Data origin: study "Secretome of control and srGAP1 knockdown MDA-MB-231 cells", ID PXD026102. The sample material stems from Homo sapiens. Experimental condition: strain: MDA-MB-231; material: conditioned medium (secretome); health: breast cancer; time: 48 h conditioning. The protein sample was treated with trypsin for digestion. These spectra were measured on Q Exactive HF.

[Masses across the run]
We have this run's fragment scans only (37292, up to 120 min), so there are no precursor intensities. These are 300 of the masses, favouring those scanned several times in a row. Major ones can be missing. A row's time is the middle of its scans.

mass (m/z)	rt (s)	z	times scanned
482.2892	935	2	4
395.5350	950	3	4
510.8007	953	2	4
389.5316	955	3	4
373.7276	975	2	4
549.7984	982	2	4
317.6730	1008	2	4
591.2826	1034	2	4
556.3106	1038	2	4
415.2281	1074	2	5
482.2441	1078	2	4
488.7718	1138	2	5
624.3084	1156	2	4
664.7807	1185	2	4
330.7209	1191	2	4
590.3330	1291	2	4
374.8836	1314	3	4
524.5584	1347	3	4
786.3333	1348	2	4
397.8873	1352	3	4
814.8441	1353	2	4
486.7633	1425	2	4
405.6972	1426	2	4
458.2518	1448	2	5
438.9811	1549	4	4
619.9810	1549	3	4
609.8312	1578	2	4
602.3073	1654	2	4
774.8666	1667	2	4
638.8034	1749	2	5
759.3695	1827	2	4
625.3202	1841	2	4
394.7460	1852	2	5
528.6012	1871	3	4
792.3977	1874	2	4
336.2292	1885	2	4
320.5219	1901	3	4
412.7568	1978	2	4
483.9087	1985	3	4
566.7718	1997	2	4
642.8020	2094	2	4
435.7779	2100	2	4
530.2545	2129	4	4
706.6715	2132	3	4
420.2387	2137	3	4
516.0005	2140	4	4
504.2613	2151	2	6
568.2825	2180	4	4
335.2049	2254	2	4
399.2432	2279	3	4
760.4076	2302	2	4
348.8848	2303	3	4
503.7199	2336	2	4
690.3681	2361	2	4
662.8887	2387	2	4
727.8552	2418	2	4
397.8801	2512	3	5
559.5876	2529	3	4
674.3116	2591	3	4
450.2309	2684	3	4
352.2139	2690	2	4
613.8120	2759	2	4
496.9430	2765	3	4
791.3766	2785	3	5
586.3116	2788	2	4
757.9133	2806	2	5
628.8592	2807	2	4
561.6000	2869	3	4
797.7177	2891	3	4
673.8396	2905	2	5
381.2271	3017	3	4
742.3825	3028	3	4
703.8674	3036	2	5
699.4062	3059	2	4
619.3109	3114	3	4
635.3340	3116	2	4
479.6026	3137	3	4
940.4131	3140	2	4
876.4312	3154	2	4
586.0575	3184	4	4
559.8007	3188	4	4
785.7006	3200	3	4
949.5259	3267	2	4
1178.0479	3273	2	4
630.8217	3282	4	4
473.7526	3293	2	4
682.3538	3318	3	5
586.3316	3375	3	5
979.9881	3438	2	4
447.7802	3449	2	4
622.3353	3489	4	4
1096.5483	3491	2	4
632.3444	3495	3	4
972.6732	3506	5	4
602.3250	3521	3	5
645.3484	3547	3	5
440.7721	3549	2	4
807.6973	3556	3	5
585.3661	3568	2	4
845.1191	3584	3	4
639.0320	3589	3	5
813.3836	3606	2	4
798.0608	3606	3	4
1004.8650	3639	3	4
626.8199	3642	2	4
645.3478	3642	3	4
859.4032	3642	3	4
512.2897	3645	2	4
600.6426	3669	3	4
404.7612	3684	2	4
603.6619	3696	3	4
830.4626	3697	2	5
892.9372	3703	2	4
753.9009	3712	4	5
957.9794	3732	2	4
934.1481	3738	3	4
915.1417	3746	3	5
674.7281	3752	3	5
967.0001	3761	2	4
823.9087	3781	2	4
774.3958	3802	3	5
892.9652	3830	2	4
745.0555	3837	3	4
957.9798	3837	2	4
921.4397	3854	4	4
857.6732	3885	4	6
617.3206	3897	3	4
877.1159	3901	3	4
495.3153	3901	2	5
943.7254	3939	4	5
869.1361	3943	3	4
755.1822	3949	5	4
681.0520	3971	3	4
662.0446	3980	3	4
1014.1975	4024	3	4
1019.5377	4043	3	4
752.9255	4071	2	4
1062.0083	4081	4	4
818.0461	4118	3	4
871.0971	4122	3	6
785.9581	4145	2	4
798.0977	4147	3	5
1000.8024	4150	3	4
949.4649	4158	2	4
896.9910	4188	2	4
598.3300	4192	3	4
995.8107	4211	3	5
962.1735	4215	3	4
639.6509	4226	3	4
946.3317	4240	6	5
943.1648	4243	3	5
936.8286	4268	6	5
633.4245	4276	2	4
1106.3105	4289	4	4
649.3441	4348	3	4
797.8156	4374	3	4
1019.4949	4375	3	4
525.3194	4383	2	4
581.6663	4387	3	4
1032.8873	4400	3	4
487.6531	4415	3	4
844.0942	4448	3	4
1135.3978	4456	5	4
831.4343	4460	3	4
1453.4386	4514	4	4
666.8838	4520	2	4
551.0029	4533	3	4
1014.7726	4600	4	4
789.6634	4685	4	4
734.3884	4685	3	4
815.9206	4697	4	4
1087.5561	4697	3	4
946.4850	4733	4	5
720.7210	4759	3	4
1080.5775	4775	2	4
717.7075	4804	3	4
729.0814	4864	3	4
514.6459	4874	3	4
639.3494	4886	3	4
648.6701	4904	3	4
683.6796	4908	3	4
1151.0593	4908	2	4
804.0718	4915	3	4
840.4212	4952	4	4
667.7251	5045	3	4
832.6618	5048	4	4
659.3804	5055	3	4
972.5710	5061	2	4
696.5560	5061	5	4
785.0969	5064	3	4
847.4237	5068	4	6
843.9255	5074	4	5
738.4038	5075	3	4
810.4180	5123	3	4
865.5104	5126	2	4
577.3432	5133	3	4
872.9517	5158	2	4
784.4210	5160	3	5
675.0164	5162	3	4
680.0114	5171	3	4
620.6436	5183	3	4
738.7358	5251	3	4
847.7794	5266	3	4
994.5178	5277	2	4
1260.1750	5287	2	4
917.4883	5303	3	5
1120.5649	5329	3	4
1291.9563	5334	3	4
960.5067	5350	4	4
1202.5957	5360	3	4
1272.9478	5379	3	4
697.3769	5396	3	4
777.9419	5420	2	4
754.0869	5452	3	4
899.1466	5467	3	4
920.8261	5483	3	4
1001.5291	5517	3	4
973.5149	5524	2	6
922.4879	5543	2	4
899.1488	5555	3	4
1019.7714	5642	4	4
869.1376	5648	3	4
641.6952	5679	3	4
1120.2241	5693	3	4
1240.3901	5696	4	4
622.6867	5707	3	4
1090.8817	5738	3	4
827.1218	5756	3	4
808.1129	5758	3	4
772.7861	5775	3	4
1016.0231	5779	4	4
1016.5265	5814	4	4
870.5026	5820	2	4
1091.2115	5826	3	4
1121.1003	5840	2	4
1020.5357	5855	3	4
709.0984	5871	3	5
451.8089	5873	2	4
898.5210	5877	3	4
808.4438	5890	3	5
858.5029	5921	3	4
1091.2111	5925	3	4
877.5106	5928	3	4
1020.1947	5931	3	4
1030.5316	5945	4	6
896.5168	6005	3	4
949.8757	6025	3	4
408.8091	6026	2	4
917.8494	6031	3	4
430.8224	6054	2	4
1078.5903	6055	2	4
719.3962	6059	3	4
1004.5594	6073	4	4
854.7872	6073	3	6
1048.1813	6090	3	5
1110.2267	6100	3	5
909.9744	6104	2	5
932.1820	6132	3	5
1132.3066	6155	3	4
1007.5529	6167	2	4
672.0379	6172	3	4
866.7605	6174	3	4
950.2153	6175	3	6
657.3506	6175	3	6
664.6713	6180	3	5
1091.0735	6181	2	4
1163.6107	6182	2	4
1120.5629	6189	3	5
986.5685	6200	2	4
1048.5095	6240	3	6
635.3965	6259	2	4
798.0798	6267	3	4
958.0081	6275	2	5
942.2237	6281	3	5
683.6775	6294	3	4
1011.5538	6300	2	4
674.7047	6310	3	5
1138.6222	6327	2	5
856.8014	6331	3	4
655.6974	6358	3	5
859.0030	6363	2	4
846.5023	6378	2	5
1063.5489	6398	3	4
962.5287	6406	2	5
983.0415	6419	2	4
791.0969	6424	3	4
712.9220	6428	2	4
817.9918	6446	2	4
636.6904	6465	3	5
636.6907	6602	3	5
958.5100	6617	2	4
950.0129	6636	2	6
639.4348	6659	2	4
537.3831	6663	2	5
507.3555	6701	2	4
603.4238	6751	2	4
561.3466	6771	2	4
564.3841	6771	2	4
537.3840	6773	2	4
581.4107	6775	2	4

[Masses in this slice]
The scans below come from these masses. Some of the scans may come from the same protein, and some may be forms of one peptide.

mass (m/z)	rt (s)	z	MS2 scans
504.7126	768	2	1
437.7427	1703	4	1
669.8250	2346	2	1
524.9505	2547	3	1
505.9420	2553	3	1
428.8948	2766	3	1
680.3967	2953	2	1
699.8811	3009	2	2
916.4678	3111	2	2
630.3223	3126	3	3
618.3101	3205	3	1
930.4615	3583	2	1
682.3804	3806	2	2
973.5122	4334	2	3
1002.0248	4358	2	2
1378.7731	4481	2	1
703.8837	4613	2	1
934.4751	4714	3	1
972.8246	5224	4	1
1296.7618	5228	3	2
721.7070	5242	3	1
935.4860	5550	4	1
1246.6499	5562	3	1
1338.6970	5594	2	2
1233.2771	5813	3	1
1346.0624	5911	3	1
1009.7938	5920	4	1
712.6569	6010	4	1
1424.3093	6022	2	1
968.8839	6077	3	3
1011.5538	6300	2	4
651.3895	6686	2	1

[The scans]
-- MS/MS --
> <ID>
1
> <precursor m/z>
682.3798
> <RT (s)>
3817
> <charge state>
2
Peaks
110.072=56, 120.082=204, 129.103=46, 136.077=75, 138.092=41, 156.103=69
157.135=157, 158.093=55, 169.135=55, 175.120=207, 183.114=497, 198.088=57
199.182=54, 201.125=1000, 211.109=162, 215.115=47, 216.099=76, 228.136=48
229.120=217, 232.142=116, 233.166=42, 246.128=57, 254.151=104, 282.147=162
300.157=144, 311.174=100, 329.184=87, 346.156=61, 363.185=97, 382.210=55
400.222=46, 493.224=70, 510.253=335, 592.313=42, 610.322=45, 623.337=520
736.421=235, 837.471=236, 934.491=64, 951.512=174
ID: EVALNTIIFMGR
Conf.: secure
Next best: none
Protein: Antithrombin-III (SERPINC1, P41361, Bos taurus), a common contaminant
Interpreted peaks: [(175.120, "y(1)"), (232.142, "y(2)"), (363.185, "y(3)"), (510.253, "y(4)"), (623.337, "y(5)"), (736.421, "y(6)"), (837.471, "y(7)"), (951.512, "y(8)"), (229.120, "b(2)"), (300.157, "b(3)"), (158.093, "y(1)-NH3"), (215.115, "y(2)-NH3"), (346.156, "y(3)-NH3"), (493.224, "y(4)-NH3"), (934.491, "y(8)-NH3"), (211.109, "b(2)-H2O"), (282.147, "b(3)-H2O"), (610.322, "b(6)-H2O"), (201.125, "a(2)"), (198.088, "internal-NT-H2O"), (216.099, "internal-NT"), (228.136, "internal-LN"), (311.174, "internal-LNT-H2O"), (329.184, "internal-LNT"), (400.222, "internal-ALNT"), (120.082, "Imm-F")]

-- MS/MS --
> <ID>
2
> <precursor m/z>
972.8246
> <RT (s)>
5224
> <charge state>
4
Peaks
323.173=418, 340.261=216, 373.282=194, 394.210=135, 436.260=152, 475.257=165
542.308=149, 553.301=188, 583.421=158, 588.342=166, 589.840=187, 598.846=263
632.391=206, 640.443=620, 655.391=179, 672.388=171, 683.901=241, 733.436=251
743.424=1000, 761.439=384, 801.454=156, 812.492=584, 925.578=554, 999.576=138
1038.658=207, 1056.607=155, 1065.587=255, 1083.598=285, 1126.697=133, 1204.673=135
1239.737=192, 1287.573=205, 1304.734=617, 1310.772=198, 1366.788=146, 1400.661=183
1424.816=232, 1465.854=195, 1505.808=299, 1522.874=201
ID: EPPRPIAPPQLLGVGPTYLLIQLNANSIIGDGPIILK
Conf.: probable
Next best: none
Protein: Receptor-type tyrosine-protein phosphatase kappa (PTPRK, Q15262)
Interpreted peaks: [(373.282, "y(3)"), (583.421, "y(5)"), (640.443, "y(6)"), (812.492, "y(8)"), (925.578, "y(9)"), (1038.658, "y(10)"), (1239.737, "y(12)"), (1310.772, "y(13)"), (1424.816, "y(14)"), (761.439, "b(7)"), (1083.598, "b(10)"), (542.308, "b(10)^2"), (598.846, "b(11)^2"), (655.391, "b(12)^2"), (1366.788, "b(13)"), (683.901, "b(13)^2"), (1465.854, "b(14)"), (733.436, "b(14)^2"), (1522.874, "b(15)"), (672.388, "b(6)-H2O"), (743.424, "b(7)-H2O"), (1065.587, "b(10)-H2O"), (589.840, "b(11)-H2O^2"), (801.454, "b(16)-H2O^2"), (323.173, "internal-PPQ"), (340.261, "internal-LLI"), (394.210, "internal-APPQ"), (436.260, "internal-PPQL"), (475.257, "internal-PTYL"), (588.342, "internal-PTYLL"), (632.391, "internal-PPRPIA")]

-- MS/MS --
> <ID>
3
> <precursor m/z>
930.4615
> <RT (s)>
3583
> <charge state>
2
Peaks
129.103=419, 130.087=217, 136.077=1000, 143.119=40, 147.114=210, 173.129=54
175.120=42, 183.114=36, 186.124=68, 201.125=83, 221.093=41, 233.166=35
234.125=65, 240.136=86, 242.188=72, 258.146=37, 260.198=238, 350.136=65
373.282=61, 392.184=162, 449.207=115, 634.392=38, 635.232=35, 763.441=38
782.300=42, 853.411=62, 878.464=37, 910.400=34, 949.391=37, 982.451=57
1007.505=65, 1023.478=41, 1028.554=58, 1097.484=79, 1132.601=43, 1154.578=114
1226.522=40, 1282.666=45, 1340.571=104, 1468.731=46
ID: (+27.99)-SIYGEKFEDENFILK
Conf.: favoured
Next best: none
Protein: Peptidyl-prolyl cis-trans isomerase A (PPIA, P62937), if the peptide is right
Interpreted peaks: [(147.114, "y(1)"), (260.198, "y(2)"), (373.282, "y(3)"), (634.392, "y(5)"), (763.441, "y(6)"), (878.464, "y(7)"), (1007.505, "y(8)"), (1154.578, "y(9)"), (1282.666, "y(10)"), (1468.731, "y(12)"), (392.184, "b(3)"), (449.207, "b(4)"), (853.411, "b(7)"), (982.451, "b(8)"), (1097.484, "b(9)"), (1226.522, "b(10)"), (1340.571, "b(11)"), (129.103, "y(1)-H2O"), (130.087, "y(1)-NH3"), (242.188, "y(2)-H2O"), (201.125, "a(2)"), (221.093, "internal-YG"), (240.136, "internal-EK-H2O"), (258.146, "internal-EK"), (350.136, "internal-YGE"), (136.077, "Imm-Y")]

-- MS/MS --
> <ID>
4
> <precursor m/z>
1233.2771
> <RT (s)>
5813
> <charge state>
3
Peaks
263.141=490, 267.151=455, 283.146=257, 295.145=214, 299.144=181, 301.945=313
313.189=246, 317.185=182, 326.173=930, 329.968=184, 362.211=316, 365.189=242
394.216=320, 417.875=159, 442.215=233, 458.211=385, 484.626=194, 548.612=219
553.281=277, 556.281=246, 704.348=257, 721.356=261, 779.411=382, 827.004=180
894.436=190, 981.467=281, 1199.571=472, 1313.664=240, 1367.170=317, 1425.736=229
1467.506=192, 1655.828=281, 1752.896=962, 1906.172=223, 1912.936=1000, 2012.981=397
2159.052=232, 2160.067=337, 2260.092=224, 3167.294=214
ID: YVVFFFYPLDFTFVC(+57.02)PTEIIAFSDRAEEFK
Conf.: probable
Next best: none
Protein: Peroxiredoxin-1 (PRDX1, Q06830)
Interpreted peaks: [(779.411, "y(6)"), (894.436, "y(7)"), (981.467, "y(8)"), (1199.571, "y(10)"), (1425.736, "y(12)"), (1655.828, "y(14)"), (1752.896, "y(15)"), (1912.936, "y(16)"), (2159.052, "y(18)"), (2260.092, "y(19)"), (263.141, "b(2)"), (362.211, "b(3)"), (326.173, "internal-PLD"), (394.216, "internal-VFF"), (442.215, "internal-FFF"), (458.211, "internal-FFY"), (721.356, "internal-PLDFTF"), (2160.067, "y(18) iso1")]

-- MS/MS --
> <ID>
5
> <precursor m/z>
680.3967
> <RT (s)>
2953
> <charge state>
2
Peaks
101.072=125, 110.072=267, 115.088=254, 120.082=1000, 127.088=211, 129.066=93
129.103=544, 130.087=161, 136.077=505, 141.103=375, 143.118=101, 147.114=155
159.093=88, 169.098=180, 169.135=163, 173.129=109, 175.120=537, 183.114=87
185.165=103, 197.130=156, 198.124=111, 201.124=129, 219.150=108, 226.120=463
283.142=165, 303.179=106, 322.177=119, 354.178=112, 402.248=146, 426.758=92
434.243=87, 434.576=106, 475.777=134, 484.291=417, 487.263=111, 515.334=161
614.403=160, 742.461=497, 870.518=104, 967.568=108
ID: (-17.03)-QIPAPQGAVLVQR
Conf.: secure
Next best: none
Protein: Metastasis-suppressor KiSS-1 (KISS1, Q15726)
Interpreted peaks: [(175.120, "y(1)"), (303.179, "y(2)"), (402.248, "y(3)"), (515.334, "y(4)"), (614.403, "y(5)"), (742.461, "y(7)"), (870.518, "y(8)"), (967.568, "y(9)"), (484.291, "y(9)^2"), (322.177, "b(3)"), (475.777, "y(9)-NH3^2"), (197.130, "a(2)"), (283.142, "internal-PQG"), (354.178, "internal-APQG"), (101.072, "Imm-Q")]

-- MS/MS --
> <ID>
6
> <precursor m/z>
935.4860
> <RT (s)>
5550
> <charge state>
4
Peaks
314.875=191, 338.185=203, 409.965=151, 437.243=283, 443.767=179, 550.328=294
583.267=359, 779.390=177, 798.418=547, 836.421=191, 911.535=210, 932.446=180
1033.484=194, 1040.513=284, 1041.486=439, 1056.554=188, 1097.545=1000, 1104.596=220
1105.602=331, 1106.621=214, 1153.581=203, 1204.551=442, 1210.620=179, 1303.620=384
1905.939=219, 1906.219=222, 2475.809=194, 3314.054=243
ID: VSVHC(+57.02)PVFDYVPPELITLFISNIGGNAPSYIYR with an M+1 precursor
Conf.: uncertain
Next best: VSVHC(+57.02)PVFDYVPPELITLFISN(+0.98)IGGNAPSYIYR (outside chance)
Either deamidation, or the instrument picked a heavier isotope.
Protein: Translation initiation factor eIF2B subunit beta (EIF2B2, P49770)
Interpreted peaks, taking the likeliest candidate: [(338.185, "y(2)"), (798.418, "y(6)"), (1040.513, "y(9)"), (1097.545, "y(10)"), (1210.620, "y(11)"), (583.267, "b(5)"), (779.390, "b(7)"), (1041.486, "b(9)"), (1204.551, "b(10)"), (1303.620, "b(11)"), (437.243, "internal-PPEL"), (550.328, "internal-PPELI")]

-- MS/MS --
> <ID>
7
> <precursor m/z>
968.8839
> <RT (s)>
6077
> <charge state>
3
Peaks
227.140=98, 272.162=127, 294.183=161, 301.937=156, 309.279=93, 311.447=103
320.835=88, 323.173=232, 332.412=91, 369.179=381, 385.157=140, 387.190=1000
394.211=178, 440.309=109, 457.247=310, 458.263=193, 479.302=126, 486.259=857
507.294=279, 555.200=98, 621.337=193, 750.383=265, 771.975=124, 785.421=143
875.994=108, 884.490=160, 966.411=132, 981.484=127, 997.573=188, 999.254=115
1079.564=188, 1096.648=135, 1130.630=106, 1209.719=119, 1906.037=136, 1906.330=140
ID: (+57.02)-ITDVIPPQAINEFTVLVLVNTIYFK
Conf.: uncertain
Next best: none
Protein: Antithrombin-III (SERPINC1, P41361, Bos taurus), a common contaminant, if the peptide is right
Interpreted peaks: [(294.183, "y(2)"), (457.247, "y(3)"), (785.421, "y(6)"), (884.490, "y(7)"), (997.573, "y(8)"), (1096.648, "y(9)"), (1209.719, "y(10)"), (272.162, "b(2)"), (387.190, "b(3)"), (486.259, "b(4)"), (369.179, "b(3)-H2O"), (458.263, "a(4)"), (323.173, "internal-PPQ"), (394.211, "internal-PPQA"), (507.294, "internal-PPQAI"), (621.337, "internal-PPQAIN")]

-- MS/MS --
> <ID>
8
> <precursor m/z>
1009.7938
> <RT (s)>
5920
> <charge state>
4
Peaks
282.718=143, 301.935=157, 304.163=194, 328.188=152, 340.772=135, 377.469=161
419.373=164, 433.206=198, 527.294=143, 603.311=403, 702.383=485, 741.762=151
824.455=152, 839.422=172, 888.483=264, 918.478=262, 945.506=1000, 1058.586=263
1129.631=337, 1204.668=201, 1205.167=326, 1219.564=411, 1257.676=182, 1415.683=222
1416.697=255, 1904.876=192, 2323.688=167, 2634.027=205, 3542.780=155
ID: LYHLYEVGEDPVLSQPVTVNLEAVLQALGSVVAVEER
Conf.: probable
Next best: none
Protein: Epididymis-specific alpha-mannosidase (MAN2B2, Q9Y2E5)
Interpreted peaks: [(304.163, "y(2)"), (433.206, "y(3)"), (603.311, "y(5)"), (702.383, "y(6)"), (888.483, "y(8)"), (945.506, "y(9)"), (1058.586, "y(10)"), (1129.631, "y(11)"), (1257.676, "y(12)"), (527.294, "b(4)"), (918.478, "b(7)"), (1219.564, "b(10)"), (1415.683, "b(12)"), (1416.697, "b(12) iso1")]

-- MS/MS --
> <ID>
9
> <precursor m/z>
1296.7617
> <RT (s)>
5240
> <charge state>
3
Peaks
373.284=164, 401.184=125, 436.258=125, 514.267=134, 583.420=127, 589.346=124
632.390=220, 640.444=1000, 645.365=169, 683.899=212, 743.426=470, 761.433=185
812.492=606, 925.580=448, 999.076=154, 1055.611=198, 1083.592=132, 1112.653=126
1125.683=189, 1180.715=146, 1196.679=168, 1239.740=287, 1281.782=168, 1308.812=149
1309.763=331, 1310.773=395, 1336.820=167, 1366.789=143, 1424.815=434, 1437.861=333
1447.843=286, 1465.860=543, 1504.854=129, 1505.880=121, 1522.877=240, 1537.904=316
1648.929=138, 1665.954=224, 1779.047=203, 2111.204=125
Same neutral mass as scan 2, at another charge and at about the same time. Shared peaks include that scan's y(3), y(5), y(6), y(8), y(9), y(12), y(13) and y(14).
ID: EPPRPIAPPQLLGVGPTYLLIQLNANSIIGDGPIILK
Conf.: secure
Next best: none
Protein: Receptor-type tyrosine-protein phosphatase kappa (PTPRK, Q15262)
Interpreted peaks: [(373.284, "y(3)"), (583.420, "y(5)"), (640.444, "y(6)"), (812.492, "y(8)"), (925.580, "y(9)"), (1125.683, "y(11)"), (1239.740, "y(12)"), (1310.773, "y(13)"), (1424.815, "y(14)"), (1537.904, "y(15)"), (1665.954, "y(16)"), (1779.047, "y(17)"), (761.433, "b(7)"), (1083.592, "b(10)"), (1196.679, "b(11)"), (1309.763, "b(12)"), (1366.789, "b(13)"), (683.899, "b(13)^2"), (1465.860, "b(14)"), (1522.877, "b(15)"), (999.076, "b(19)^2"), (1055.611, "b(20)^2"), (1648.929, "y(16)-NH3"), (743.426, "b(7)-H2O"), (1447.843, "b(14)-H2O"), (1504.854, "b(15)-H2O"), (1437.861, "a(14)"), (436.258, "internal-PPQL"), (632.390, "internal-PPRPIA")]

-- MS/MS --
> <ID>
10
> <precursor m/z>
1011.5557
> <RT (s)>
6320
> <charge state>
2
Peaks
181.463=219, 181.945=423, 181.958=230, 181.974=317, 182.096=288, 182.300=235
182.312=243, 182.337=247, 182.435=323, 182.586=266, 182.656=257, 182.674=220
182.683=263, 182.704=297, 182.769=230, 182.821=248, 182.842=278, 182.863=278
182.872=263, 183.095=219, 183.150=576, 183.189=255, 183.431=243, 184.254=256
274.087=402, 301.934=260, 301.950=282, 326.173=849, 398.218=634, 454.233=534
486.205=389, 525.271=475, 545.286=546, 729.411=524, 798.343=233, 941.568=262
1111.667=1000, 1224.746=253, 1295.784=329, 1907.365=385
ID: YTGYGNAAGLLAARGLLAGGR
Conf.: uncertain
Next best: none
Protein: Chaperone Ric-8B (RIC8B, Q9NVN3), if the peptide is right
Interpreted peaks: [(941.568, "y(10)"), (1224.746, "y(13)"), (1295.784, "y(14)"), (798.343, "b(8)")]

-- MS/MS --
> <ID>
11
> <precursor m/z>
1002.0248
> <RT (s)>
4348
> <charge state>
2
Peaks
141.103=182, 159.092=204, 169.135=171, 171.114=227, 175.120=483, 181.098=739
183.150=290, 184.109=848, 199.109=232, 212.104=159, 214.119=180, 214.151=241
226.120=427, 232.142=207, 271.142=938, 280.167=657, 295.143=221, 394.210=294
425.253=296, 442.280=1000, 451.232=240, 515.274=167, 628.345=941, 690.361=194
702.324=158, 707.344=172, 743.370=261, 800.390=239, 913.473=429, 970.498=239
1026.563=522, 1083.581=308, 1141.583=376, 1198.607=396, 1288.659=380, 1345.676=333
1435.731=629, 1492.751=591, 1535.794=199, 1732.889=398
ID: (+57.02)-VNPTVFFDIAVDGEPLGR
Conf.: favoured
Next best: none
Protein: Peptidyl-prolyl cis-trans isomerase A (PPIA, P62937), if the peptide is right
Interpreted peaks: [(175.120, "y(1)"), (232.142, "y(2)"), (442.280, "y(4)"), (628.345, "y(6)"), (743.370, "y(7)"), (913.473, "y(9)"), (1026.563, "y(10)"), (1141.583, "y(11)"), (1288.659, "y(12)"), (1435.731, "y(13)"), (1732.889, "y(16)"), (271.142, "b(2)"), (425.253, "y(4)-NH3"), (451.232, "b(4)-H2O"), (171.114, "internal-AV"), (181.098, "internal-PT-H2O"), (184.109, "internal-NP-CO"), (199.109, "internal-PT"), (212.104, "internal-NP"), (707.344, "internal-PTVFFD")]

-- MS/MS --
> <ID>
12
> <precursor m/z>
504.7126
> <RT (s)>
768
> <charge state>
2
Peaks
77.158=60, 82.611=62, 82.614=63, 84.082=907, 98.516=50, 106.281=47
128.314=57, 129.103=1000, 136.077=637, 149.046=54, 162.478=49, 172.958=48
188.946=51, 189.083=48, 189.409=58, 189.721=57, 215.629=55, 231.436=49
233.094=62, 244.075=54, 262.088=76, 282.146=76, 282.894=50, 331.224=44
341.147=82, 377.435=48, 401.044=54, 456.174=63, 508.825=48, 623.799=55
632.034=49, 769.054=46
ID: TC(+57.02)EQAEDR
Conf.: uncertain
Next best: none
Protein: Thrombospondin type-1 domain-containing protein 1 (THSD1, Q9NS62), if the peptide is right
Interpreted peaks: [(262.088, "b(2)"), (244.075, "b(2)-H2O")]

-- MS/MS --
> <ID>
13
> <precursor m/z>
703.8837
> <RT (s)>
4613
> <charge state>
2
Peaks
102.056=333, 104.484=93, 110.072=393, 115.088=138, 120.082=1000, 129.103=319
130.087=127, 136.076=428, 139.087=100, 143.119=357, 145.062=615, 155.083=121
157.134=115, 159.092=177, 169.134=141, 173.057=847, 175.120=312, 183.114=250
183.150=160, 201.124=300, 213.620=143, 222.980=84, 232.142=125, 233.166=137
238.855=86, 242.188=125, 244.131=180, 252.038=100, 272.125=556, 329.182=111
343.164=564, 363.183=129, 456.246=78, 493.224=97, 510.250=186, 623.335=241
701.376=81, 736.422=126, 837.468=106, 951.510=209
Compared with scan 1, the neutral mass is about 43.01 Da heavier. Shared peaks include that scan's y(1), y(2), y(3), y(4), y(5), y(6), y(7) and y(8). Moved by the same mass: that scan's b(2) to 272.125, b(3) to 343.164.
ID: (+43.01)-EVALNTIIFMGR
Conf.: probable
Next best: none
Protein: Antithrombin-III (SERPINC1, P41361, Bos taurus), a common contaminant
Interpreted peaks: [(175.120, "y(1)"), (232.142, "y(2)"), (363.183, "y(3)"), (510.250, "y(4)"), (623.335, "y(5)"), (736.422, "y(6)"), (837.468, "y(7)"), (951.510, "y(8)"), (173.057, "b(1)"), (272.125, "b(2)"), (343.164, "b(3)"), (456.246, "b(4)"), (493.224, "y(4)-NH3"), (145.062, "a(1)"), (244.131, "a(2)"), (329.182, "internal-LNT"), (102.056, "Imm-E"), (120.082, "Imm-F")]

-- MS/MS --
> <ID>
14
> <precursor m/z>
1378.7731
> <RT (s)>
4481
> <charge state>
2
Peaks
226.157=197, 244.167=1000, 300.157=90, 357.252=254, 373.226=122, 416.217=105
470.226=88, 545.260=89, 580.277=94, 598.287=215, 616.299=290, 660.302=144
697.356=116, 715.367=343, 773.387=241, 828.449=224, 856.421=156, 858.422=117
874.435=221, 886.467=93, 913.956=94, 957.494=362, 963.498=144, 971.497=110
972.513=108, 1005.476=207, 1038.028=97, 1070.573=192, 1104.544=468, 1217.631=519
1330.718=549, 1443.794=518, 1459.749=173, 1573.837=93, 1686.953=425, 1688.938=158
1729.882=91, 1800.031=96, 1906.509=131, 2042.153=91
ID: VAESTQVLELPFKGDDITMVLILPK
Conf.: probable
Next best: none
Protein: Antithrombin-III (SERPINC1, P41361, Bos taurus), a common contaminant
Interpreted peaks: [(244.167, "y(2)"), (357.252, "y(3)"), (1686.953, "y(15)"), (1800.031, "y(16)"), (2042.153, "y(18)"), (300.157, "b(3)"), (616.299, "b(6)"), (715.367, "b(7)"), (828.449, "b(8)"), (957.494, "b(9)"), (1070.573, "b(10)"), (1729.882, "b(16)"), (972.513, "b(18)^2"), (1038.028, "b(19)^2"), (226.157, "y(2)-H2O"), (470.226, "b(5)-H2O"), (598.287, "b(6)-H2O"), (697.356, "b(7)-H2O"), (856.421, "b(16)-H2O^2"), (963.498, "b(18)-H2O^2"), (373.226, "internal-PFK"), (416.217, "internal-STQV"), (660.302, "internal-PFKGDD")]

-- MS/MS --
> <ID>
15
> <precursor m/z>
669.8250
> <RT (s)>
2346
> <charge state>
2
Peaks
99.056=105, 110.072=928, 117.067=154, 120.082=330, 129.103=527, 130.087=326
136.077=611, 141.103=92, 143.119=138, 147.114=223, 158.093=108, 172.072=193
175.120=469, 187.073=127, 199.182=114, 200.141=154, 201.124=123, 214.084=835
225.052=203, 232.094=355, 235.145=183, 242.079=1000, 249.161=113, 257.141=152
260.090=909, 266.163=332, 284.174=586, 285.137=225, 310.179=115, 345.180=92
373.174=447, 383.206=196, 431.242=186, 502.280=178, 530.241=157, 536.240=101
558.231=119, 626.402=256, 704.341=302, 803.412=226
ID: (+57.02)-SDLYVSDAFHK
Conf.: favoured
Next best: SD(+57.02)LYVSDAFHK (outside chance)
Too few site-determining ions to place the modification firmly.
Protein: Antithrombin-III (SERPINC1, P41361, Bos taurus), a common contaminant, if the peptide is right
Interpreted peaks, taking the likeliest candidate: [(147.114, "y(1)"), (284.174, "y(2)"), (431.242, "y(3)"), (502.280, "y(4)"), (704.341, "y(6)"), (803.412, "y(7)"), (260.090, "b(2)"), (373.174, "b(3)"), (536.240, "b(4)"), (129.103, "y(1)-H2O"), (130.087, "y(1)-NH3"), (266.163, "y(2)-H2O"), (242.079, "b(2)-H2O"), (117.067, "a(1)"), (232.094, "a(2)"), (345.180, "a(3)"), (187.073, "internal-DA"), (257.141, "internal-FH-CO"), (285.137, "internal-FH"), (110.072, "Imm-H"), (120.082, "Imm-F"), (136.077, "Imm-Y")]

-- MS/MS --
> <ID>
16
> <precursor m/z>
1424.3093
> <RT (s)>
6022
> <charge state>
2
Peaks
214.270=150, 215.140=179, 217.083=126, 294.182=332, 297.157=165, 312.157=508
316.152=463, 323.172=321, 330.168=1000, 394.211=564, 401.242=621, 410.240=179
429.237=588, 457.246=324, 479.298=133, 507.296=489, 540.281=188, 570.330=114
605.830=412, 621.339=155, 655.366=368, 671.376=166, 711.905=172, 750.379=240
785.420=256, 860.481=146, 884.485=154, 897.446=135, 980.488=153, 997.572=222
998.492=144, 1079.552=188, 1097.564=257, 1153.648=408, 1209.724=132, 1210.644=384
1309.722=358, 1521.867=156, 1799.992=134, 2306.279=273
ID: ITDVIPPQAINEFTVLVLVNTIYFK
Conf.: secure
Next best: none
Protein: Antithrombin-III (SERPINC1, P41361, Bos taurus), a common contaminant
Interpreted peaks: [(294.182, "y(2)"), (457.246, "y(3)"), (570.330, "y(4)"), (671.376, "y(5)"), (785.420, "y(6)"), (884.485, "y(7)"), (997.572, "y(8)"), (1209.724, "y(10)"), (1799.992, "y(15)"), (2306.279, "y(20)"), (1153.648, "y(20)^2"), (215.140, "b(2)"), (330.168, "b(3)"), (429.237, "b(4)"), (312.157, "b(3)-H2O"), (401.242, "a(4)"), (217.083, "internal-TD"), (297.157, "internal-PQA"), (316.152, "internal-TDV"), (323.172, "internal-PPQ"), (394.211, "internal-PPQA"), (410.240, "internal-PQAI"), (507.296, "internal-PPQAI"), (621.339, "internal-PPQAIN")]

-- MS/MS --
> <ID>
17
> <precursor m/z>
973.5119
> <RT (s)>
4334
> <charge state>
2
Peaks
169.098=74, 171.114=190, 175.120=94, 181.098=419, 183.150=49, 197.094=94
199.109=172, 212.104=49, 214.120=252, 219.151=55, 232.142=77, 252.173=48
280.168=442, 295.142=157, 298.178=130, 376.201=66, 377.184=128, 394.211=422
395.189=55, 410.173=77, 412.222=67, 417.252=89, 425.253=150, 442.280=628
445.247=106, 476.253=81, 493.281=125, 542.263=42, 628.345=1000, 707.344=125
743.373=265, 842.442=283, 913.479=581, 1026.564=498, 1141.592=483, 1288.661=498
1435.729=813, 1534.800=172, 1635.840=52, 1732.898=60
ID: VNPTVFFDIAVDGEPLGR
Conf.: secure
Next best: none
Protein: Peptidyl-prolyl cis-trans isomerase A (PPIA, P62937)
Interpreted peaks: [(175.120, "y(1)"), (232.142, "y(2)"), (442.280, "y(4)"), (628.345, "y(6)"), (743.373, "y(7)"), (842.442, "y(8)"), (913.479, "y(9)"), (1026.564, "y(10)"), (1141.592, "y(11)"), (1288.661, "y(12)"), (1435.729, "y(13)"), (1534.800, "y(14)"), (1635.840, "y(15)"), (1732.898, "y(16)"), (214.120, "b(2)"), (412.222, "b(4)"), (425.253, "y(4)-NH3"), (197.094, "b(2)-NH3"), (394.211, "b(4)-H2O"), (493.281, "b(5)-H2O"), (171.114, "internal-AV"), (181.098, "internal-PT-H2O"), (199.109, "internal-PT"), (212.104, "internal-NP"), (280.168, "internal-PTV-H2O"), (298.178, "internal-PTV"), (410.173, "internal-FFD"), (445.247, "internal-PTVF"), (707.344, "internal-PTVFFD")]

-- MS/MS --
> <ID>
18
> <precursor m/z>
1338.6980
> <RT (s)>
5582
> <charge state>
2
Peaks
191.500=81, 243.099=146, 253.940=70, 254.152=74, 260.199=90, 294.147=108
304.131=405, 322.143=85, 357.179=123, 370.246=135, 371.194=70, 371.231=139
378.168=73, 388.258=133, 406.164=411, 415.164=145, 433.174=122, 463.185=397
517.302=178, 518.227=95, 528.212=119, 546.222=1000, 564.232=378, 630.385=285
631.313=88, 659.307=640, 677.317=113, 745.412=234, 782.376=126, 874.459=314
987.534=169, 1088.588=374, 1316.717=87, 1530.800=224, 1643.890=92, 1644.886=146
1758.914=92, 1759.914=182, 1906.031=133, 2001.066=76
ID: (+42.01)-AEYGTLLQDLTNNITLEDLEQLK
Conf.: secure
Next best: none
Protein: Astrocytic phosphoprotein PEA-15 (PEA15, Q15121)
Interpreted peaks: [(260.199, "y(2)"), (388.258, "y(3)"), (517.302, "y(4)"), (630.385, "y(5)"), (745.412, "y(6)"), (874.459, "y(7)"), (987.534, "y(8)"), (1088.588, "y(9)"), (1530.800, "y(13)"), (1643.890, "y(14)"), (1758.914, "y(15)"), (243.099, "b(2)"), (406.164, "b(3)"), (463.185, "b(4)"), (564.232, "b(5)"), (677.317, "b(6)"), (370.246, "y(3)-H2O"), (371.231, "y(3)-NH3"), (546.222, "b(5)-H2O"), (659.307, "b(6)-H2O"), (378.168, "a(3)"), (304.131, "internal-YGT-H2O"), (322.143, "internal-YGT"), (357.179, "internal-LQD"), (371.194, "internal-LEQ"), (1644.886, "y(14) iso1"), (1759.914, "y(15) iso1")]

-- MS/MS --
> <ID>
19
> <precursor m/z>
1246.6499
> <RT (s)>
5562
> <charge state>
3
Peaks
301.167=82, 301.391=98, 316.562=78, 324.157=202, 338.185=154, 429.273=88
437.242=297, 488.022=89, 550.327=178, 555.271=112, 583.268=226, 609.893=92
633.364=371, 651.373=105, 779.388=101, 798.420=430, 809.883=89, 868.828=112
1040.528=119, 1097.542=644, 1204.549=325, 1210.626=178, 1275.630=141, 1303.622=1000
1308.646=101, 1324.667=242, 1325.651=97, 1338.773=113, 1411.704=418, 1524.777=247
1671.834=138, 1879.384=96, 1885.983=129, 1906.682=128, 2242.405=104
ID: VSVHC(+57.02)PVFDYVPPELITLFISNIGGNAPSYIYR
Conf.: probable
Next best: none
Protein: Translation initiation factor eIF2B subunit beta (EIF2B2, P49770)
Interpreted peaks: [(338.185, "y(2)"), (798.420, "y(6)"), (1040.528, "y(9)"), (1097.542, "y(10)"), (1210.626, "y(11)"), (1324.667, "y(12)"), (1411.704, "y(13)"), (1524.777, "y(14)"), (1671.834, "y(15)"), (1885.983, "y(17)"), (583.268, "b(5)"), (779.388, "b(7)"), (1204.549, "b(10)"), (1303.622, "b(11)"), (555.271, "a(5)"), (1275.630, "a(11)"), (324.157, "internal-PPE"), (437.242, "internal-PPEL"), (550.327, "internal-PPELI"), (651.373, "internal-PPELIT")]

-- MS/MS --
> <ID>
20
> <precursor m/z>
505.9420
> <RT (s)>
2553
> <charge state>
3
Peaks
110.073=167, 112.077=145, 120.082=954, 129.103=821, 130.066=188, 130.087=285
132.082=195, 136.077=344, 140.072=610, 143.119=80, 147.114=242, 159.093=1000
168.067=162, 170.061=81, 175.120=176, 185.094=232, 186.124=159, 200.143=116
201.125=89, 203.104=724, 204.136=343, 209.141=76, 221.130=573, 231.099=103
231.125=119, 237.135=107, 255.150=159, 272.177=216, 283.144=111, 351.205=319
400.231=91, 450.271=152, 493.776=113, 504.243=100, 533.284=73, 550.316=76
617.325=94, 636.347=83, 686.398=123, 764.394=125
ID: TEWLDGKHVVFGK
Conf.: secure
Next best: none
Protein: Peptidyl-prolyl cis-trans isomerase A (PPIA, P62937)
Interpreted peaks: [(147.114, "y(1)"), (204.136, "y(2)"), (351.205, "y(3)"), (450.271, "y(4)"), (686.398, "y(6)"), (493.776, "y(9)^2"), (550.316, "y(10)^2"), (231.099, "b(2)"), (129.103, "y(1)-H2O"), (130.087, "y(1)-NH3"), (186.124, "y(2)-H2O"), (203.104, "a(2)"), (209.141, "internal-HV-CO"), (237.135, "internal-HV"), (110.073, "Imm-H"), (120.082, "Imm-F"), (159.093, "Imm-W")]

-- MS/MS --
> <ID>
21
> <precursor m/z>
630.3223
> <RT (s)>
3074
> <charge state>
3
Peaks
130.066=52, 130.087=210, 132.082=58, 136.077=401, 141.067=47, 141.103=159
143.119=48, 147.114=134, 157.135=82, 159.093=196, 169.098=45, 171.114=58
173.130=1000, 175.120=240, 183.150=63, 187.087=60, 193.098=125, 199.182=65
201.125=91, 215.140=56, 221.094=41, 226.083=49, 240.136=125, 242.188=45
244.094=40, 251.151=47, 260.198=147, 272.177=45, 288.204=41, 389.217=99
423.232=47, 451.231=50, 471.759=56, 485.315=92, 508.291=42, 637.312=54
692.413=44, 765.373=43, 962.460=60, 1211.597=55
ID: SIYGEKFEDE(+57.02)NFILK
Conf.: outside chance
Next best: SIYGEKFE(+57.02)DENFILK (outside chance); SIYGEKFED(+57.02)ENFILK (outside chance); (+57.02)-SIYGEKFEDENFILK (outside chance)
Too few site-determining ions to place the modification firmly.
Protein: Peptidyl-prolyl cis-trans isomerase A (PPIA, P62937), if the peptide is right
Interpreted peaks, taking the likeliest candidate: [(147.114, "y(1)"), (260.198, "y(2)"), (1211.597, "y(9)"), (201.125, "b(2)"), (130.087, "y(1)-NH3"), (242.188, "y(2)-H2O"), (173.130, "a(2)"), (193.098, "internal-YG-CO"), (221.094, "internal-YG"), (136.077, "Imm-Y")]

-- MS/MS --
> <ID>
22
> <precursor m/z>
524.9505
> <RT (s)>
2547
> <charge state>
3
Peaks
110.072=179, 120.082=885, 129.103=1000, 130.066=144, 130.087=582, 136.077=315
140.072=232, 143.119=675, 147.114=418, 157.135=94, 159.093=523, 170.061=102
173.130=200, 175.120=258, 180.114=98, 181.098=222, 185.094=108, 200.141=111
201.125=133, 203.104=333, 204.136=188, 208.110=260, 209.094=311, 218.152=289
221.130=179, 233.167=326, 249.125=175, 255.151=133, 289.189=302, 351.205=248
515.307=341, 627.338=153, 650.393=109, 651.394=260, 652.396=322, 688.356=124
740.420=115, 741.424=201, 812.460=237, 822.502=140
ID: none found

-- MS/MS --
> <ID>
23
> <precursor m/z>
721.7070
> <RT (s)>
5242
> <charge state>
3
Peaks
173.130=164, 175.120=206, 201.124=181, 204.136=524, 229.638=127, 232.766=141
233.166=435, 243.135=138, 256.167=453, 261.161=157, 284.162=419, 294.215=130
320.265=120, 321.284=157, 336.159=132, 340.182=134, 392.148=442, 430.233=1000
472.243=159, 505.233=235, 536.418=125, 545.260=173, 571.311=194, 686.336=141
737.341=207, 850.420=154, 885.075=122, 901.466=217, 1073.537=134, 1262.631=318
ID: (+42.01)-AGILFEDIFDVKDIDPEGK
Conf.: probable
Next best: none
Protein: DNA-directed RNA polymerases I, II, and III subunit RPABC3 (POLR2H, P52434)
Interpreted peaks: [(204.136, "y(2)"), (430.233, "y(4)"), (545.260, "y(5)"), (284.162, "b(3)"), (901.466, "b(8)"), (1262.631, "b(11)"), (256.167, "a(3)"), (233.166, "internal-LF-CO"), (261.161, "internal-LF"), (392.148, "internal-FED"), (472.243, "internal-KDID"), (505.233, "internal-LFED")]

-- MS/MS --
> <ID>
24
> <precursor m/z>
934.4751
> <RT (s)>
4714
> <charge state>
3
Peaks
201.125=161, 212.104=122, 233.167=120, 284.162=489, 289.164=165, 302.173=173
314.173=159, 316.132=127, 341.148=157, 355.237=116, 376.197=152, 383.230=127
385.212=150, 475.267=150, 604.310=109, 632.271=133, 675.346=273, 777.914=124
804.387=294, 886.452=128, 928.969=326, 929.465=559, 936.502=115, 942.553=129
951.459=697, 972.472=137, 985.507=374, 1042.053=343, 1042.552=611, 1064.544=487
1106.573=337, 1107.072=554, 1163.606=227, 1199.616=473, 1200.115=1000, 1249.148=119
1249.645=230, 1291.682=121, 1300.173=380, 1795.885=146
ID: AELAVSTFWPNEYQVIFEAEVSGGR with an M+2 precursor
Conf.: probable
Next best: AELAVSTFWPN(+0.98)EYQVIFEAEVSGGR with an M+1 precursor (outside chance)
Either deamidation, or the instrument picked a heavier isotope.
Protein: Receptor-type tyrosine-protein phosphatase kappa (PTPRK, Q15262)
Interpreted peaks, taking the likeliest candidate: [(289.164, "y(3)"), (376.197, "y(4)"), (475.267, "y(5)"), (604.310, "y(6)"), (675.346, "y(7)"), (804.387, "y(8)"), (951.459, "y(9)"), (1064.544, "y(10)"), (1163.606, "y(11)"), (1291.682, "y(12)"), (314.173, "b(3)"), (385.212, "b(4)"), (341.148, "internal-PNE"), (632.271, "internal-PNEYQ")]

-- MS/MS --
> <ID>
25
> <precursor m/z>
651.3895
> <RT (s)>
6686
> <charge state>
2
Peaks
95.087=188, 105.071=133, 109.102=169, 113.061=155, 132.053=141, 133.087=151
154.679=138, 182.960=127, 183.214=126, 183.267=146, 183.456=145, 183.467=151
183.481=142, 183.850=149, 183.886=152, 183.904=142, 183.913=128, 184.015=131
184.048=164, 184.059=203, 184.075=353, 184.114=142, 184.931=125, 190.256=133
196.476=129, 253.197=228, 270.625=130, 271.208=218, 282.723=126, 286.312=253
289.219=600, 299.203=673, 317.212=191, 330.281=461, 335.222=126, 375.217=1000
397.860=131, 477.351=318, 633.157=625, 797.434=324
ID: ARKVFIPDDLK
Conf.: uncertain
Next best: none
Protein: Hepatic leukemia factor (HLF, Q16534), if the peptide is right
Interpreted peaks: [(375.217, "y(3)")]

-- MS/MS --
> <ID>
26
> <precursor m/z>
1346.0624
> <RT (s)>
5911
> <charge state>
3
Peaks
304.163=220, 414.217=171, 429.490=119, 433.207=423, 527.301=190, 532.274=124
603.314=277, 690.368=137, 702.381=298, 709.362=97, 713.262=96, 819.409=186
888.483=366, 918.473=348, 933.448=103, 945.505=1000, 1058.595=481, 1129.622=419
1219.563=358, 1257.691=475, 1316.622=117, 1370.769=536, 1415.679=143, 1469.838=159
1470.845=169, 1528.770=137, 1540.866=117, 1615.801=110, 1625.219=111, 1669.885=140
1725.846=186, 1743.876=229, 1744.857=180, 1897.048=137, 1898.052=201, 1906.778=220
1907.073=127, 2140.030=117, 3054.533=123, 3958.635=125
The same neutral mass as scan 8, at another charge and at about the same time. Shared peaks include scan 8's y(3), y(5), y(6), y(8), y(9), y(10), y(11) and y(12).
ID: LYHLYEVGEDPVLSQPVTVNLEAVLQALGSVVAVEER
Conf.: secure
Next best: none
Protein: Epididymis-specific alpha-mannosidase (MAN2B2, Q9Y2E5)
Interpreted peaks: [(304.163, "y(2)"), (433.207, "y(3)"), (532.274, "y(4)"), (603.314, "y(5)"), (702.381, "y(6)"), (888.483, "y(8)"), (945.505, "y(9)"), (1058.595, "y(10)"), (1129.622, "y(11)"), (1257.691, "y(12)"), (1370.769, "y(13)"), (1469.838, "y(14)"), (1540.866, "y(15)"), (1897.048, "y(18)"), (414.217, "b(3)"), (527.301, "b(4)"), (690.368, "b(5)"), (819.409, "b(6)"), (918.473, "b(7)"), (1219.563, "b(10)"), (1316.622, "b(11)"), (1415.679, "b(12)"), (1528.770, "b(13)"), (1615.801, "b(14)"), (1743.876, "b(15)"), (1725.846, "b(15)-H2O"), (1470.845, "y(14) iso1"), (1898.052, "y(18) iso1")]

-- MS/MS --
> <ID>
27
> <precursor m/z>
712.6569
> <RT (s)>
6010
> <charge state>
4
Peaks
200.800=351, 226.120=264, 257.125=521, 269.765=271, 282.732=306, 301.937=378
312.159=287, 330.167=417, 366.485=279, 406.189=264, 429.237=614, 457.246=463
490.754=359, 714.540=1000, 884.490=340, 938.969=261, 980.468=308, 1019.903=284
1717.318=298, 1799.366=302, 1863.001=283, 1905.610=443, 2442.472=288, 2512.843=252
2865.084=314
Same neutral mass as scan 16, at another charge and at about the same time. The peaks in common include that scan's b(3), b(4), y(3) and y(7).
ID: ITDVIPPQAINEFTVLVLVNTIYFK
Conf.: uncertain
Next best: none
Protein: Antithrombin-III (SERPINC1, P41361, Bos taurus), a common contaminant, if the peptide is right
Interpreted peaks: [(457.246, "y(3)"), (884.490, "y(7)"), (330.167, "b(3)"), (429.237, "b(4)"), (312.159, "b(3)-H2O")]

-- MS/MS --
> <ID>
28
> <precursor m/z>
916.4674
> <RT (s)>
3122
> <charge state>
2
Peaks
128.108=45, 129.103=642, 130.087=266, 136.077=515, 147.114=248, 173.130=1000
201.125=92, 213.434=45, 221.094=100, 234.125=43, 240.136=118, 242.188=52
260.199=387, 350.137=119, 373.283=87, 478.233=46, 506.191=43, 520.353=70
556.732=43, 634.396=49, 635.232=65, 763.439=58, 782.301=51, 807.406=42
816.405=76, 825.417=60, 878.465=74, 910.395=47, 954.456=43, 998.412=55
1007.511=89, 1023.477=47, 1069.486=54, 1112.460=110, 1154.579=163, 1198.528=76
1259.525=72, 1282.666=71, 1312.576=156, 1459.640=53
ID: SIYGEKFEDENFILK
Conf.: secure
Next best: none
Protein: Peptidyl-prolyl cis-trans isomerase A (PPIA, P62937)
Interpreted peaks: [(147.114, "y(1)"), (260.199, "y(2)"), (373.283, "y(3)"), (520.353, "y(4)"), (634.396, "y(5)"), (763.439, "y(6)"), (878.465, "y(7)"), (1007.511, "y(8)"), (1154.579, "y(9)"), (1282.666, "y(10)"), (816.405, "y(13)^2"), (201.125, "b(2)"), (825.417, "b(7)"), (954.456, "b(8)"), (1069.486, "b(9)"), (1198.528, "b(10)"), (1312.576, "b(11)"), (1459.640, "b(12)"), (129.103, "y(1)-H2O"), (130.087, "y(1)-NH3"), (242.188, "y(2)-H2O"), (807.406, "b(7)-H2O"), (173.130, "a(2)"), (221.094, "internal-YG"), (350.137, "internal-YGE"), (478.233, "internal-YGEK"), (506.191, "internal-DENF"), (136.077, "Imm-Y")]

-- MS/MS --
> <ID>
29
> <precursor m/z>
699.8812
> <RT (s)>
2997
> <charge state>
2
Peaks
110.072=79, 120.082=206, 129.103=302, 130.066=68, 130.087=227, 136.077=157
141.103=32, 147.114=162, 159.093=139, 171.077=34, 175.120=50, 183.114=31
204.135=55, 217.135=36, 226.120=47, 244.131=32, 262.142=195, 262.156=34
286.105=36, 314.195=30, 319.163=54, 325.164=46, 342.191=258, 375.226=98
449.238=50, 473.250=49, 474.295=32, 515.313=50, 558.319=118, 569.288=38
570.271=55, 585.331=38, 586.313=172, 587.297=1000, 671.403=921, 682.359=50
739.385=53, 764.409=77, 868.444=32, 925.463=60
ID: KVM(+15.99)H(+57.02)LQDVEVK
Conf.: outside chance
Next best: none
Protein: E3 ubiquitin-protein ligase TRIM4 (TRIM4, Q9C037), if the peptide is right
Interpreted peaks: [(147.114, "y(1)"), (375.226, "y(3)"), (474.295, "y(4)"), (569.288, "b(4)"), (925.463, "b(7)"), (129.103, "y(1)-H2O"), (130.087, "y(1)-NH3"), (110.072, "Imm-H")]

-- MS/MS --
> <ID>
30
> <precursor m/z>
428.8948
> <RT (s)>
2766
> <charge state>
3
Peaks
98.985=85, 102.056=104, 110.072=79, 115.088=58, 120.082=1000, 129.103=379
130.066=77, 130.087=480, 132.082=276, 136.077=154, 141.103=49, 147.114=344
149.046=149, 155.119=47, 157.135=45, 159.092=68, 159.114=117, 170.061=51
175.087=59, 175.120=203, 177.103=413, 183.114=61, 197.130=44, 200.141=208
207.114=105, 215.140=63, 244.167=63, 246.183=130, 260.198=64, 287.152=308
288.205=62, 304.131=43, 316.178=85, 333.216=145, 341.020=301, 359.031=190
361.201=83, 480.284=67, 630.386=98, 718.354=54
ID: (+57.02)-FRIEDSFSVK
Conf.: uncertain
Next best: FRIED(+57.02)SFSVK (outside chance); FRIE(+57.02)DSFSVK (outside chance)
Too few site-determining ions to place the modification firmly.
Protein: Antithrombin-III (SERPINC1, P41361, Bos taurus), a common contaminant, if the peptide is right
Interpreted peaks, taking the likeliest candidate: [(147.114, "y(1)"), (246.183, "y(2)"), (333.216, "y(3)"), (480.284, "y(4)"), (361.201, "b(2)"), (718.354, "b(5)"), (129.103, "y(1)-H2O"), (130.087, "y(1)-NH3"), (177.103, "a(1)"), (102.056, "Imm-E"), (120.082, "Imm-F")]

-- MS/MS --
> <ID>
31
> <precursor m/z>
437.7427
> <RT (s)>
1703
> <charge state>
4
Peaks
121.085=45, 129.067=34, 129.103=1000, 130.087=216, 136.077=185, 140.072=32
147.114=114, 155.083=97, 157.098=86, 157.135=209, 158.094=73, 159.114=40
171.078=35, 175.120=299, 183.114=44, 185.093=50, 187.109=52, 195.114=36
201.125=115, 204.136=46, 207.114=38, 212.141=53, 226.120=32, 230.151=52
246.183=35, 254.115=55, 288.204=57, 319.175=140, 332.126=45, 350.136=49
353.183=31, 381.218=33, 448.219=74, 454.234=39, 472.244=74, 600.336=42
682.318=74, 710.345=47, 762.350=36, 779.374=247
ID: AIKVEQATKPSFESGR
Conf.: probable
Next best: none
Protein: RNA-binding motif protein, X chromosome (RBMX, P38159)
Interpreted peaks: [(175.120, "y(1)"), (319.175, "y(3)"), (448.219, "y(4)"), (682.318, "y(6)"), (779.374, "y(7)"), (454.234, "y(8)^2"), (158.094, "y(1)-NH3"), (762.350, "y(7)-NH3"), (157.135, "a(2)")]

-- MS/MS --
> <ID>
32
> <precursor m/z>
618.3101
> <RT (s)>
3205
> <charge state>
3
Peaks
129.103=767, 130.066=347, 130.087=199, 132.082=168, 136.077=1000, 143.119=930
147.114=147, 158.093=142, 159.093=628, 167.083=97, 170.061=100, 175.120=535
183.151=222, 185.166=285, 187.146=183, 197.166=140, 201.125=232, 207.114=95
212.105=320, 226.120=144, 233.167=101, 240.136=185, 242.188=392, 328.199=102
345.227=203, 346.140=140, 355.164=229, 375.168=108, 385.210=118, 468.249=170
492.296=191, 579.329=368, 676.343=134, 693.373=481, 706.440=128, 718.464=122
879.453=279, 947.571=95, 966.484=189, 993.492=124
ID: EKDLPNYNWNSFGLR
Conf.: secure
Next best: none
Protein: Metastasis-suppressor KiSS-1 (KISS1, Q15726)
Interpreted peaks: [(175.120, "y(1)"), (345.227, "y(3)"), (492.296, "y(4)"), (579.329, "y(5)"), (693.373, "y(6)"), (879.453, "y(7)"), (993.492, "y(8)"), (158.093, "y(1)-NH3"), (328.199, "y(3)-NH3"), (676.343, "y(6)-NH3"), (240.136, "b(2)-H2O"), (355.164, "b(3)-H2O"), (468.249, "b(4)-H2O"), (212.105, "internal-PN"), (375.168, "internal-PNY"), (136.077, "Imm-Y"), (159.093, "Imm-W")]

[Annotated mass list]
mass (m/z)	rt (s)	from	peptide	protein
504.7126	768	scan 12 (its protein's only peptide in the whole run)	TC(+57.02)EQAEDR (uncertain)	THSD1, if the peptide is right (rests on one peptide)
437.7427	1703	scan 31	AIKVEQATKPSFESGR	RBMX
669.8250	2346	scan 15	(+57.02)-SDLYVSDAFHK (uncertain)	SERPINC1 of Bos taurus, a contaminant, if the peptide is right
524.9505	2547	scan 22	unassigned	-
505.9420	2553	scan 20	TEWLDGKHVVFGK	PPIA
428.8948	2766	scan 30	(+57.02)-FRIEDSFSVK (only a guess)	SERPINC1 of Bos taurus, a contaminant, if the peptide is right
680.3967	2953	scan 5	(-17.03)-QIPAPQGAVLVQR	KISS1
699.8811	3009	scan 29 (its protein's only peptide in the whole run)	KVM(+15.99)H(+57.02)LQDVEVK (only a guess)	TRIM4, if the peptide is right (rests on one peptide)
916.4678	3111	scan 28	SIYGEKFEDENFILK	PPIA
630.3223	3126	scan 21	SIYGEKFEDE(+57.02)NFILK (only a guess)	PPIA, if the peptide is right
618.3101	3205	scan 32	EKDLPNYNWNSFGLR	KISS1
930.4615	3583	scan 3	(+27.99)-SIYGEKFEDENFILK (uncertain)	PPIA, if the peptide is right
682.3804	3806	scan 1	EVALNTIIFMGR	SERPINC1 of Bos taurus, a contaminant
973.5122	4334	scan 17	VNPTVFFDIAVDGEPLGR	PPIA
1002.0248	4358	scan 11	(+57.02)-VNPTVFFDIAVDGEPLGR (uncertain)	PPIA, if the peptide is right
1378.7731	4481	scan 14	VAESTQVLELPFKGDDITMVLILPK	SERPINC1 of Bos taurus, a contaminant
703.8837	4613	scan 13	(+43.01)-EVALNTIIFMGR	SERPINC1 of Bos taurus, a contaminant
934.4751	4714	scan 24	AELAVSTFWPNEYQVIFEAEVSGGR with an M+2 precursor	PTPRK
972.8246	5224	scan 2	EPPRPIAPPQLLGVGPTYLLIQLNANSIIGDGPIILK	PTPRK
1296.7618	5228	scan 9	EPPRPIAPPQLLGVGPTYLLIQLNANSIIGDGPIILK	PTPRK
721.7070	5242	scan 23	(+42.01)-AGILFEDIFDVKDIDPEGK	POLR2H
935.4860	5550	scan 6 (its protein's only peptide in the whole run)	VSVHC(+57.02)PVFDYVPPELITLFISNIGGNAPSYIYR with an M+1 precursor (uncertain)	EIF2B2 (rests on one peptide)
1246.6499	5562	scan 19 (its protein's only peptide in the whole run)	VSVHC(+57.02)PVFDYVPPELITLFISNIGGNAPSYIYR	EIF2B2 (rests on one peptide)
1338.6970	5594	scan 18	(+42.01)-AEYGTLLQDLTNNITLEDLEQLK	PEA15
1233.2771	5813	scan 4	YVVFFFYPLDFTFVC(+57.02)PTEIIAFSDRAEEFK	PRDX1
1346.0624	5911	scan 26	LYHLYEVGEDPVLSQPVTVNLEAVLQALGSVVAVEER	MAN2B2
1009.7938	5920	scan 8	LYHLYEVGEDPVLSQPVTVNLEAVLQALGSVVAVEER	MAN2B2
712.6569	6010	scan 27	ITDVIPPQAINEFTVLVLVNTIYFK (uncertain)	SERPINC1 of Bos taurus, a contaminant, if the peptide is right
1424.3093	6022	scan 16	ITDVIPPQAINEFTVLVLVNTIYFK	SERPINC1 of Bos taurus, a contaminant
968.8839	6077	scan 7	(+57.02)-ITDVIPPQAINEFTVLVLVNTIYFK (only a guess)	SERPINC1 of Bos taurus, a contaminant, if the peptide is right
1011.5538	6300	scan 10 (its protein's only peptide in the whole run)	YTGYGNAAGLLAARGLLAGGR (uncertain)	RIC8B, if the peptide is right (rests on one peptide)
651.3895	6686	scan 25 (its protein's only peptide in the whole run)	ARKVFIPDDLK (uncertain)	HLF, if the peptide is right (rests on one peptide)

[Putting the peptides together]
- Scans 1, 13, 14 and 16: 3 peptides of Antithrombin-III (SERPINC1, P41361, Bos taurus), a common contaminant. These scans cover residues 231-255, 296-320 and 447-458 of its 465 residues. Scans 7, 15, 27 and 30 may belong here too.
- Scans 2, 9 and 24: 2 peptides of Receptor-type tyrosine-protein phosphatase kappa (PTPRK, Q15262). These scans cover residues 152-176 and 290-326 of its 1439 residues.
- Scans 5 and 32: 2 peptides of Metastasis-suppressor KiSS-1 (KISS1, Q15726). These scans cover residues 93-120 of its 138 residues.
- Scans 17, 20 and 28: 3 peptides of Peptidyl-prolyl cis-trans isomerase A (PPIA, P62937). These scans cover residues 2-19, 77-91 and 119-131 of its 165 residues. Scans 3, 11 and 21 may belong here too.